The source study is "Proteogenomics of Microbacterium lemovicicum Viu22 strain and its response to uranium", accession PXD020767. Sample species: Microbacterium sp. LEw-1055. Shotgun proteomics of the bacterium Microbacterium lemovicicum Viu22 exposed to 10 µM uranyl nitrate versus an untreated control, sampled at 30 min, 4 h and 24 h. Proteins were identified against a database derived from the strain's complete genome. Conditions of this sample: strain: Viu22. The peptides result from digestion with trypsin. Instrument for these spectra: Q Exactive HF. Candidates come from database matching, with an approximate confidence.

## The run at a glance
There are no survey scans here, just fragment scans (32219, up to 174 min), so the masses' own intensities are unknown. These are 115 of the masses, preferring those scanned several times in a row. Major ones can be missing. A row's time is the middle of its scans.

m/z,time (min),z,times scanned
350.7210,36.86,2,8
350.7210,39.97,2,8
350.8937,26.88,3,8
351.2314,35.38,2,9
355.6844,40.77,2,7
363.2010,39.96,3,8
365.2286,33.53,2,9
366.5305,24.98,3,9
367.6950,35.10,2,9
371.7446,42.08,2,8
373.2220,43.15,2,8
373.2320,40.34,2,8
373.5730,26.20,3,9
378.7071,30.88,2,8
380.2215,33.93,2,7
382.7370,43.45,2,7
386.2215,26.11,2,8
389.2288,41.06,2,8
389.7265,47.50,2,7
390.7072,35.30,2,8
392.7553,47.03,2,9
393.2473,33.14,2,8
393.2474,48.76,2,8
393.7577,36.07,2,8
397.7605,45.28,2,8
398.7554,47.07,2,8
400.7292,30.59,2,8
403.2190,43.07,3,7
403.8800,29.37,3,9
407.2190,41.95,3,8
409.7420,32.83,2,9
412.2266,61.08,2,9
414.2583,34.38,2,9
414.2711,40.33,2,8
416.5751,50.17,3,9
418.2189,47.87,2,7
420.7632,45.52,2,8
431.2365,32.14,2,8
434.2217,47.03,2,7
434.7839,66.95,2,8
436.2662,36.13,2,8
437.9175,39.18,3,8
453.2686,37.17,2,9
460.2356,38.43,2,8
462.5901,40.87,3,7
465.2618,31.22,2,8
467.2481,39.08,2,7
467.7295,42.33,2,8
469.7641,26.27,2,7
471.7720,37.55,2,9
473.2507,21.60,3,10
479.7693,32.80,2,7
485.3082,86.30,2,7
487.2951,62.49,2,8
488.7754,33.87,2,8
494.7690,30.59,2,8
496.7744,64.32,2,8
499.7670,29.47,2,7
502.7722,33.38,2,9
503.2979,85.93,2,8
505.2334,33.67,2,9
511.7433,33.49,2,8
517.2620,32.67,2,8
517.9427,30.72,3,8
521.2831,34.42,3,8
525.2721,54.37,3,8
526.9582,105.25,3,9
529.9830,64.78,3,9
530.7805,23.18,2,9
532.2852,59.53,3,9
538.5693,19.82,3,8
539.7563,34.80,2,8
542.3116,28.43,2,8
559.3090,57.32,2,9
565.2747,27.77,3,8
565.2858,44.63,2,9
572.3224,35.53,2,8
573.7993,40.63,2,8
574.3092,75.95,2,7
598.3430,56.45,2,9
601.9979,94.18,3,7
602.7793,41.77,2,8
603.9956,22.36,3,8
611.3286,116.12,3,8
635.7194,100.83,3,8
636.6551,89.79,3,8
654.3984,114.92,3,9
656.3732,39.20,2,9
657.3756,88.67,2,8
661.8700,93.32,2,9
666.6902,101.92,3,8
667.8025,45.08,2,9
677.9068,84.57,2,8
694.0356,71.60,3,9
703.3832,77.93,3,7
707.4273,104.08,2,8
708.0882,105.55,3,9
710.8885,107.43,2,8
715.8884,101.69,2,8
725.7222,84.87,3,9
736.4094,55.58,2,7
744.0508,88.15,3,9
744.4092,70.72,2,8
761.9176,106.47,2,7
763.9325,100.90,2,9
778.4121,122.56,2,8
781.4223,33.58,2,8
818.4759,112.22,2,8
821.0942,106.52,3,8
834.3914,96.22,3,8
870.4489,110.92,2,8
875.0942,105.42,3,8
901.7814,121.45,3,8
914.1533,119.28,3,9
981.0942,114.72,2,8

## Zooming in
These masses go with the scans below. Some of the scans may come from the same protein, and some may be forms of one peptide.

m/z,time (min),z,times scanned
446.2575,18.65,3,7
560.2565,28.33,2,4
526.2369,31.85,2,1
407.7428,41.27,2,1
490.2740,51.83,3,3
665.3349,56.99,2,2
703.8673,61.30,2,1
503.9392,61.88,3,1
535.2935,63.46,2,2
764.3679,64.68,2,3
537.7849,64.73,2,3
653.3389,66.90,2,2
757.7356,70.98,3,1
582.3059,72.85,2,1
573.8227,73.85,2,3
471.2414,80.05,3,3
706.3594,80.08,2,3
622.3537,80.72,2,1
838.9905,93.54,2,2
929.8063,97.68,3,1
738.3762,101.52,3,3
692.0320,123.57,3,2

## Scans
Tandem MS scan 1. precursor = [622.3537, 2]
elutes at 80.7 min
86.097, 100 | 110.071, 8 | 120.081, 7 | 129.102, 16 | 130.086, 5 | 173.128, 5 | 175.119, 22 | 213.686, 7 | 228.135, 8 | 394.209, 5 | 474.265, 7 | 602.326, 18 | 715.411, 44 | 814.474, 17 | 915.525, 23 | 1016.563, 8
Identified fragments: 175.119 (y1), 474.265 (y4), 602.326 (y5), 715.411 (y6), 814.474 (y7), 915.525 (y8), 1016.563 (y9), 228.135 (b3), 86.097 (immonium L/I)
Possible peptides: {"GGLTTVIQAVER": "very high"}

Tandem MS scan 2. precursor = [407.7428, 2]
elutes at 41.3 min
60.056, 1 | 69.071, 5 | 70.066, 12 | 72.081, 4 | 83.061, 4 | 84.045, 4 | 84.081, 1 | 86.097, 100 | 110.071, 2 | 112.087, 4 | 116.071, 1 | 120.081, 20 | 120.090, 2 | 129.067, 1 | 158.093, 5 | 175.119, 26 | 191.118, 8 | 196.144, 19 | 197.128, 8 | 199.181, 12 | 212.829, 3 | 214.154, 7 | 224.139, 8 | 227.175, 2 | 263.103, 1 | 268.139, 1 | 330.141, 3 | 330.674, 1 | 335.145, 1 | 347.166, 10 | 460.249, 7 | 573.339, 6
Identified fragments: 175.119 (y1), 347.166 (y3), 460.249 (y4), 573.339 (y5), 158.093 (y1-17), 330.141 (y3-17), 224.139 (b2-18), 214.154 (a2), 199.181 (int LI-28), 227.175 (int LI), 84.045 (immonium Q-17), 86.097 (immonium L/I), 112.087 (immonium R-17)
Possible peptides: {"QLIIGDR": "very high"}

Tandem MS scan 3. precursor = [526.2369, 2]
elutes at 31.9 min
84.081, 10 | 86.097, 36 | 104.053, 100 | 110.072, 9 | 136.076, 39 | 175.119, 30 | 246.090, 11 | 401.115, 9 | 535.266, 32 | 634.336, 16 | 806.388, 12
Identified fragments: 175.119 (y1), 535.266 (y5), 634.336 (y6), 806.388 (y8), 246.090 (b2), 401.115 (b4-17), 104.053 (immonium M)
Possible peptides: {"MNGDVSAAMR": "high"}

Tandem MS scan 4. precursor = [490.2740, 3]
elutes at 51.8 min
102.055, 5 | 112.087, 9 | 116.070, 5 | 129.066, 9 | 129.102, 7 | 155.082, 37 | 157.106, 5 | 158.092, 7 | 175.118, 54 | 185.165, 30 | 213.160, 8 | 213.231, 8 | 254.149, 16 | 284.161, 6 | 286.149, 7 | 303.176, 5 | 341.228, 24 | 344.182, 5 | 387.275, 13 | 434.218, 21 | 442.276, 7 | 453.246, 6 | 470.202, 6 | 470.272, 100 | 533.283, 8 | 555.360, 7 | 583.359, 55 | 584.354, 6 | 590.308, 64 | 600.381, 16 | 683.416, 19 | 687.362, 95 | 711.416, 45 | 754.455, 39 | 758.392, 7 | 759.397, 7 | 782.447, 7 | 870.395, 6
Identified fragments: 175.118 (y1), 303.176 (y2), 434.218 (y3), 533.283 (y4), 590.308 (y5), 687.362 (y6), 344.182 (y6^2), 758.392 (y7), 341.228 (b3), 470.272 (b4), 583.359 (b5), 711.416 (b6), 782.447 (b7), 157.106 (y1-18), 158.092 (y1-17), 286.149 (y2-17), 453.246 (b4-17), 442.276 (a4), 555.360 (a5), 683.416 (a6), 754.455 (a7), 155.082 (int PG), 254.149 (int PGV), 102.055 (immonium E), 112.087 (immonium R-17)
Possible peptides: {"RALELQAPGVMQR": "very high"}

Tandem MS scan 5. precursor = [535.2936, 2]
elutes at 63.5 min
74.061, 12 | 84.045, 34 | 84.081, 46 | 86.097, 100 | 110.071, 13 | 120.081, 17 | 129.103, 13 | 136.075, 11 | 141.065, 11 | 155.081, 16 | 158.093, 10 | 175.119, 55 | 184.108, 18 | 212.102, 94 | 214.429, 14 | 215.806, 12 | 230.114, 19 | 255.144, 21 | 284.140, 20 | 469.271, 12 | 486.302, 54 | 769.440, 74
Identified fragments: 175.119 (y1), 486.302 (y4), 769.440 (y6), 230.114 (b3), 158.093 (y1-17), 469.271 (y4-17), 212.102 (b3-18), 284.140 (int PW), 74.061 (immonium T), 86.097 (immonium L/I)
Possible peptides: {"AGTAPWPTLR": "high"}

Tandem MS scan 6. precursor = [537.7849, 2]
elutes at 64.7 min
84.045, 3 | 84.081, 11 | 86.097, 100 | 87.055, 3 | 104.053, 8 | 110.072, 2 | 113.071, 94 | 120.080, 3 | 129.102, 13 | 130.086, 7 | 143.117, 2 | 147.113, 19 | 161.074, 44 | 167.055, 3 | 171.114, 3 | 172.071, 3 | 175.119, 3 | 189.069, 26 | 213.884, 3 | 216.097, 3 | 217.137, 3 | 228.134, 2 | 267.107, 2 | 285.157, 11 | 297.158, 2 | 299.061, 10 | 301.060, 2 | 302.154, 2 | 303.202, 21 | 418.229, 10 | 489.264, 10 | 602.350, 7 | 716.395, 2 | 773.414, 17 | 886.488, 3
Identified fragments: 147.113 (y1), 303.202 (y3), 418.229 (y4), 489.264 (y5), 602.350 (y6), 716.395 (y7), 773.414 (y8), 886.488 (y9), 189.069 (b2), 302.154 (b3), 129.102 (y1-18), 130.086 (y1-17), 161.074 (a2), 143.117 (int LG-28), 171.114 (int LG), 172.071 (int GN), 228.134 (int NL), 285.157 (int LGN), 84.081 (immonium K-17), 86.097 (immonium L/I), 87.055 (immonium N), 104.053 (immonium M)
Possible peptides: {"GMLGNLADGVK": "very high"}

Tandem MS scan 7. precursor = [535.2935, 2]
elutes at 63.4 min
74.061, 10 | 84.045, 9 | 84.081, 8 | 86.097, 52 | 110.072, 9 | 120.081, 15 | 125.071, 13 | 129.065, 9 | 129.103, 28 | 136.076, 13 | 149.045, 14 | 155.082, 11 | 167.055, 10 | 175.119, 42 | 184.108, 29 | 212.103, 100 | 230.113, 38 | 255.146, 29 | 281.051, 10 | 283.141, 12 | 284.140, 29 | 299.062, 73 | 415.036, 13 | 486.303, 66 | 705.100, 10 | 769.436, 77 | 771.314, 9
Same precursor as scan 5 and at about the same time. Shared peaks include scan 5's b3, y1, y4 and y6.
Identified fragments: 175.119 (y1), 486.303 (y4), 769.436 (y6), 129.065 (b2), 230.113 (b3), 212.103 (b3-18), 283.141 (b4-18), 284.140 (int PW), 74.061 (immonium T), 86.097 (immonium L/I)
Possible peptides: {"AGTAPWPTLR": "very high"}

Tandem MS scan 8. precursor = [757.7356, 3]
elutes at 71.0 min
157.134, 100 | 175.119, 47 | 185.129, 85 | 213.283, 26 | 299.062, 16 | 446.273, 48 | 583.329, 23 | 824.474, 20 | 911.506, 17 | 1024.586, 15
Identified fragments: 175.119 (y1), 446.273 (y4), 583.329 (y5), 824.474 (y8), 911.506 (y9), 1024.586 (y10), 185.129 (b2), 157.134 (a2)
Possible peptides: {"LAENGTVYRNELSGALHGLTR": "high"}

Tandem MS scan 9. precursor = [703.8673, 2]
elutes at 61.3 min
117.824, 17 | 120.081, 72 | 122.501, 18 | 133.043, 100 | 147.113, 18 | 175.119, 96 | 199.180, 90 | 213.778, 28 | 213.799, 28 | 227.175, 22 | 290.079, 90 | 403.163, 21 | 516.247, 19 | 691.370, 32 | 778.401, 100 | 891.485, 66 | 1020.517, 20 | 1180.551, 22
Identified fragments: 175.119 (y1), 691.370 (y7), 778.401 (y8), 891.485 (y9), 1020.517 (y10), 1180.551 (y11), 227.175 (b2), 516.247 (b4), 199.180 (a2), 290.079 (int C[+57.0215]E), 403.163 (int LC[+57.0215]E), 133.043 (immonium C(cam))
Possible peptides: {"LLC[+57.0215]ELSGSSTLAR": "very high"}

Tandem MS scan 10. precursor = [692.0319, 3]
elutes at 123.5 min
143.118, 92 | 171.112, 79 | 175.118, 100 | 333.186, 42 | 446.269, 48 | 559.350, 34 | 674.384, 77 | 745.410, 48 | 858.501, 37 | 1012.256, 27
Identified fragments: 175.118 (y1), 333.186 (y3), 446.269 (y4), 559.350 (y5), 674.384 (y6), 745.410 (y7), 858.501 (y8), 171.112 (b2), 143.118 (a2)
Possible peptides: {"GLSFGAPTGAEVELADLIASR": "high"}

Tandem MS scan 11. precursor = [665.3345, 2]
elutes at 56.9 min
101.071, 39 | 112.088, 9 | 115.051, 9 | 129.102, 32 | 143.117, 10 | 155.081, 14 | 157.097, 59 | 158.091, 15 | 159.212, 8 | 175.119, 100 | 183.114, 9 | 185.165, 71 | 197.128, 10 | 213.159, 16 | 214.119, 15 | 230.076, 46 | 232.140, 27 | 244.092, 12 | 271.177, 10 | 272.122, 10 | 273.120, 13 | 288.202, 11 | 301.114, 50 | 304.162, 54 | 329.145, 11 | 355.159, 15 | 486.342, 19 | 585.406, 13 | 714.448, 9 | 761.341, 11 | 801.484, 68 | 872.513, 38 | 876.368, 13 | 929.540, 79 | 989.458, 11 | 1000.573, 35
Identified fragments: 175.119 (y1), 304.162 (y2), 761.341 (y6), 876.368 (y7), 989.458 (y8), 213.159 (b2), 158.091 (y1-17), 185.165 (a2), 101.071 (immonium Q), 112.088 (immonium R-17)
Possible peptides: {"LVQLDNDLDER": "very high"}
Probable co-eluting peptide: VGGDAGASEVVVLR/2 at m/z 664.86, with 157.097 (b2), 214.119 (b3), 288.202 (y2), 329.145 (b4), 486.342 (y4), 585.406 (y5), 714.448 (y6), 801.484 (y7), 929.540 (y9), 1000.573 (y10)

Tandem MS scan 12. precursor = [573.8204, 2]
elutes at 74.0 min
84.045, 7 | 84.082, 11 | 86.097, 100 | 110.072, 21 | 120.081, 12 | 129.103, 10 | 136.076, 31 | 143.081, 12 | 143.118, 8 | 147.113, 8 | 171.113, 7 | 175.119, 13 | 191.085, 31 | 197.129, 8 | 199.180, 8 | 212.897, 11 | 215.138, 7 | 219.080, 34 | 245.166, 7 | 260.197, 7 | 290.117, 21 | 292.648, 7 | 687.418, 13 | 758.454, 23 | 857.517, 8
Identified fragments: 175.119 (y1), 687.418 (y7), 758.454 (y8), 857.517 (y9), 219.080 (b2), 290.117 (b3), 191.085 (a2), 143.081 (int AA), 143.118 (int AV-28), 171.113 (int AV), 197.129 (int TL-18), 215.138 (int TL), 86.097 (immonium L/I)
Possible peptides: {"SMAVAATLLGGR": "high"}

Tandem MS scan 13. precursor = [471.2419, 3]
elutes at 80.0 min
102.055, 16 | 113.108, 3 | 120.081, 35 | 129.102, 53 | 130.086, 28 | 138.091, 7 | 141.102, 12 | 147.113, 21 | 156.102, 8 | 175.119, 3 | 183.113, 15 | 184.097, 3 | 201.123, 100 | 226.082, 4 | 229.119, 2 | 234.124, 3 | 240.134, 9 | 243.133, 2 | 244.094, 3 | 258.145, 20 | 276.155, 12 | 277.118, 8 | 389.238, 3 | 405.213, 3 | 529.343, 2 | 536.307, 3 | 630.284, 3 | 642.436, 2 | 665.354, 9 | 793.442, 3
Identified fragments: 147.113 (y1), 276.155 (y2), 389.238 (y3), 536.307 (y4), 665.354 (y5), 793.442 (y6), 229.119 (b2), 129.102 (y1-18), 130.086 (y1-17), 258.145 (y2-18), 201.123 (a2), 226.082 (int EN-18), 243.133 (int LE), 244.094 (int EN), 277.118 (int EF), 405.213 (int FKE), 102.055 (immonium E), 120.081 (immonium F)
Possible peptides: {"DLENFKEFIEK": "very high"}

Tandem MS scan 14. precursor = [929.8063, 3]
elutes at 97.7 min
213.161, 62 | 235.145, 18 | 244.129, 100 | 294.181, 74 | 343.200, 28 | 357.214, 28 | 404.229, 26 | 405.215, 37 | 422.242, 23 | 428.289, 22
Identified fragments: 294.181 (y2), 422.242 (y3), 213.161 (b2), 357.214 (b4), 404.229 (y3-18), 405.215 (y3-17), 244.129 (int SGV)
Possible peptides: {"VLSGVYPAGDYRGEIEFDGQIVQFK": "low"}

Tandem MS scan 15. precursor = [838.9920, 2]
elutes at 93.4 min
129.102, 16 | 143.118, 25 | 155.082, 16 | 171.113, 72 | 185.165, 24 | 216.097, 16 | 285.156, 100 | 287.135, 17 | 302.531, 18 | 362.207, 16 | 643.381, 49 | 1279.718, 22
Identified fragments: 362.207 (y3), 643.381 (y6), 1279.718 (y13), 171.113 (b2), 285.156 (b3), 129.102 (y1-18), 143.118 (a2), 155.082 (int PG), 216.097 (int SQ)
Possible peptides: {"GINLPGVAVNVPALSQK": "high"}

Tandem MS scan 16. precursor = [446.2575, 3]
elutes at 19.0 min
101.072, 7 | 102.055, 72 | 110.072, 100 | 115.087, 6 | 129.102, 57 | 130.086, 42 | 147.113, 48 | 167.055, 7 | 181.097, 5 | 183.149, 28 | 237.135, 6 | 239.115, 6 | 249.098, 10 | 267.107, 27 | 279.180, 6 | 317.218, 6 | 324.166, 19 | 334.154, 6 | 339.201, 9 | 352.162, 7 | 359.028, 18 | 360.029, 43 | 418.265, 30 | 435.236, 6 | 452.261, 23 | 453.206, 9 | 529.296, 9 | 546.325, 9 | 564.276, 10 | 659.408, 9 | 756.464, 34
Identified fragments: 147.113 (y1), 317.218 (y3), 418.265 (y4), 546.325 (y5), 659.408 (y6), 756.464 (y7), 452.261 (b4), 129.102 (y1-18), 130.086 (y1-17), 529.296 (y5-17), 435.236 (b4-17), 564.276 (b5-17), 237.135 (int VH), 239.115 (int HE-28), 249.098 (int HE-18), 267.107 (int HE), 324.166 (int SVH), 339.201 (int PLQ), 453.206 (int SVHE), 101.072 (immonium Q), 102.055 (immonium E), 110.072 (immonium H)
Possible peptides: {"KSVHEPLQTGIK": "very high"}

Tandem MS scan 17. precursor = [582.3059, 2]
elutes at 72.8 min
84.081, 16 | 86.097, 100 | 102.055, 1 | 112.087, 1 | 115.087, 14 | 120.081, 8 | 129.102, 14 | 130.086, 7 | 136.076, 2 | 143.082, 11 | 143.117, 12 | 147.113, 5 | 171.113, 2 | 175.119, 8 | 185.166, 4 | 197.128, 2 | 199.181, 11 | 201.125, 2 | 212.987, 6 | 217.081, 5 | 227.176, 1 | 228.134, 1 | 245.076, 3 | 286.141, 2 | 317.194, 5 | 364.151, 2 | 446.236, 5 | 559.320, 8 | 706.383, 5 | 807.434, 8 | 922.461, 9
Identified fragments: 175.119 (y1), 317.194 (y3), 446.236 (y4), 559.320 (y5), 706.383 (y6), 807.434 (y7), 922.461 (y8), 143.082 (b2), 115.087 (a2), 143.117 (int AV-28), 171.113 (int AV), 217.081 (int DT), 286.141 (int AVD), 364.151 (int DTF), 86.097 (immonium L/I), 102.055 (immonium E), 112.087 (immonium R-17), 120.081 (immonium F)
Possible peptides: {"AAVDTFLEAAR": "very high"}

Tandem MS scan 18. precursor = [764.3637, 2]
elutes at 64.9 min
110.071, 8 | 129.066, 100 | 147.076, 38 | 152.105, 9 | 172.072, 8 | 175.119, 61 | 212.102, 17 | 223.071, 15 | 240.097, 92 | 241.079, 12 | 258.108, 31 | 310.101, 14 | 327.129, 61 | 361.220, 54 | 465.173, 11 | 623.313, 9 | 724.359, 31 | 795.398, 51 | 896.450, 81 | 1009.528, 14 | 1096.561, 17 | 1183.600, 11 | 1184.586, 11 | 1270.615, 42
Identified fragments: 175.119 (y1), 361.220 (y3), 623.313 (y5), 724.359 (y6), 795.398 (y7), 896.450 (y8), 1009.528 (y9), 1096.561 (y10), 1183.600 (y11), 1270.615 (y12), 258.108 (b2), 240.097 (b2-18), 241.079 (b2-17), 327.129 (b3-18)
Possible peptides: {"EQSSSLTATFDSVR": "high"}

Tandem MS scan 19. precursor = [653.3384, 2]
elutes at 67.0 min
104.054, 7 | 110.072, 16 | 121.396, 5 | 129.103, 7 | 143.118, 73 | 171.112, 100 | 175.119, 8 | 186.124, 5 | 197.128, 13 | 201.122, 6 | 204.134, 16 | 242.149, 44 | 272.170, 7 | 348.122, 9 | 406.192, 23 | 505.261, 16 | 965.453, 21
Identified fragments: 204.134 (y2), 406.192 (y4), 505.261 (y5), 965.453 (y9), 171.112 (b2), 242.149 (b3), 129.103 (y1-18), 186.124 (y2-18), 143.118 (a2), 201.122 (int VT), 348.122 (int TDM), 104.054 (immonium M)
Possible peptides: {"VAAVTDMLVSDGK": "very high"}

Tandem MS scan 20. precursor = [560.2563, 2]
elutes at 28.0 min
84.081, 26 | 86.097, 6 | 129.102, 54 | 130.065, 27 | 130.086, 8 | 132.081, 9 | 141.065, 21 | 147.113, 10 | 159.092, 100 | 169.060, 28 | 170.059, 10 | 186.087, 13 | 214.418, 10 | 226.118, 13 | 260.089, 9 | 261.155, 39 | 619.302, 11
Identified fragments: 147.113 (y1), 261.155 (y2), 619.302 (y6), 186.087 (b2), 129.102 (y1-18), 130.086 (y1-17), 169.060 (b2-17), 260.089 (int SGD), 84.081 (immonium K-17), 159.092 (immonium W)
Possible peptides: {"ANWESGDVNK": "high"}

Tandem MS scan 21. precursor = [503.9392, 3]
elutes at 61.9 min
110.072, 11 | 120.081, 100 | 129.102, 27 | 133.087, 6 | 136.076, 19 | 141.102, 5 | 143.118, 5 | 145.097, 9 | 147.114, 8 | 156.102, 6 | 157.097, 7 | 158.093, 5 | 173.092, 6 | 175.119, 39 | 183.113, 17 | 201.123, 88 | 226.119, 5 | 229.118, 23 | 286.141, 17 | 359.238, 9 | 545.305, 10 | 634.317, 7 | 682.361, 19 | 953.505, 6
Identified fragments: 175.119 (y1), 359.238 (y3), 545.305 (y5), 682.361 (y6), 953.505 (y9), 229.118 (b2), 286.141 (b3), 158.093 (y1-17), 201.123 (a2), 129.102 (int GV-28), 145.097 (int AT-28), 157.097 (int GV), 173.092 (int AT), 110.072 (immonium H)
Possible peptides: {"DLGVATATVHADLAR": "very high"}

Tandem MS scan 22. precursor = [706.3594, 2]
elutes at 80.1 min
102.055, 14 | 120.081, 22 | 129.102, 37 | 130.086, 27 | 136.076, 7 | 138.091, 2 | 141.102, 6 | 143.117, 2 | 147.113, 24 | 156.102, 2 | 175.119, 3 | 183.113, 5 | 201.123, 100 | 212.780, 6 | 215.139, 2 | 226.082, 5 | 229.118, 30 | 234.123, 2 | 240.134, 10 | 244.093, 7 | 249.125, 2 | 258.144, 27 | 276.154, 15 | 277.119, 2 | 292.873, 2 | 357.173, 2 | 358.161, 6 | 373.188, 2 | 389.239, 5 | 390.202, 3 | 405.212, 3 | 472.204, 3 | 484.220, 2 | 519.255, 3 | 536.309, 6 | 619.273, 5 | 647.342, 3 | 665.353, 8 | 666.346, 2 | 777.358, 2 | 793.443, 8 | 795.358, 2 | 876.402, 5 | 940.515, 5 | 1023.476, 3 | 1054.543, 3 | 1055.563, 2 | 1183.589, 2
Same neutral mass as scan 13, in a different charge state and at about the same time. The peaks in common include scan 13's b2, y1, y2, y3, y4, y5 and y6.
Identified fragments: 147.113 (y1), 276.154 (y2), 389.239 (y3), 536.309 (y4), 665.353 (y5), 793.443 (y6), 940.515 (y7), 1054.543 (y8), 1183.589 (y9), 229.118 (b2), 358.161 (b3), 472.204 (b4), 619.273 (b5), 876.402 (b7), 1023.476 (b8), 129.102 (y1-18), 130.086 (y1-17), 258.144 (y2-18), 647.342 (y5-18), 201.123 (a2), 226.082 (int EN-18), 244.093 (int EN), 249.125 (int EF-28), 277.119 (int EF), 390.202 (int EFI), 405.212 (int FKE), 519.255 (int ENFK), 102.055 (immonium E), 120.081 (immonium F)
Possible peptides: {"DLENFKEFIEK": "very high"}

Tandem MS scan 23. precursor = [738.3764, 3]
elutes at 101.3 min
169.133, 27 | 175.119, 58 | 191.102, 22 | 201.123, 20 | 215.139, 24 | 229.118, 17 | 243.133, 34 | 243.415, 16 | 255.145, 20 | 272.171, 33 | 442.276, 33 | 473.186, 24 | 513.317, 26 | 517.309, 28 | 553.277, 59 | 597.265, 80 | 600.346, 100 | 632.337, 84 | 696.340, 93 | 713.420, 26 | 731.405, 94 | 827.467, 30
Identified fragments: 175.119 (y1), 272.171 (y2), 442.276 (y4), 513.317 (y5), 600.346 (y6), 713.420 (y7), 827.467 (y8), 243.133 (b2), 473.186 (b4), 255.145 (y2-17), 215.139 (a2), 201.123 (int LS), 229.118 (int DI)
Possible peptides: {"IEDDILMTSDGPVNLSAGIPR": "high"}

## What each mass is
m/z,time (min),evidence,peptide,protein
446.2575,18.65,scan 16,KSVHEPLQTGIK,atpA
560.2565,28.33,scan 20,ANWESGDVNK,atpA
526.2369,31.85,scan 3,MNGDVSAAMR,-
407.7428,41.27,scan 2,QLIIGDR,atpA
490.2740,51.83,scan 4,RALELQAPGVMQR,atpA
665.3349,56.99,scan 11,LVQLDNDLDER,-
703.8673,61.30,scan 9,LLC[+57.0215]ELSGSSTLAR,-
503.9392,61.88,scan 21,DLGVATATVHADLAR,-
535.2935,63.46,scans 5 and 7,AGTAPWPTLR,-
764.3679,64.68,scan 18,EQSSSLTATFDSVR,-
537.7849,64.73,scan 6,GMLGNLADGVK,-
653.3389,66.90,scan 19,VAAVTDMLVSDGK,-
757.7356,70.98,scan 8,LAENGTVYRNELSGALHGLTR,-
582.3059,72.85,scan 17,AAVDTFLEAAR,-
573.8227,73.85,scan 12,SMAVAATLLGGR,-
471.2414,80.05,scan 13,DLENFKEFIEK,-
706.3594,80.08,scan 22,DLENFKEFIEK,-
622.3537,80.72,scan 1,GGLTTVIQAVER,-
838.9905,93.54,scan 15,GINLPGVAVNVPALSQK,-
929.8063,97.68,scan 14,VLSGVYPAGDYRGEIEFDGQIVQFK (uncertain),-
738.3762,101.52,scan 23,IEDDILMTSDGPVNLSAGIPR,-
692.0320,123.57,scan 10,GLSFGAPTGAEVELADLIASR,-

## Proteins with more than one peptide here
- Scans 2, 4, 16 and 20: 4 peptides of ATP synthase subunit alpha (atpA, A0A147ESU5, Microbacterium testaceum). These scans cover residues 131-155, 169-175 and 192-201 of its 543 residues.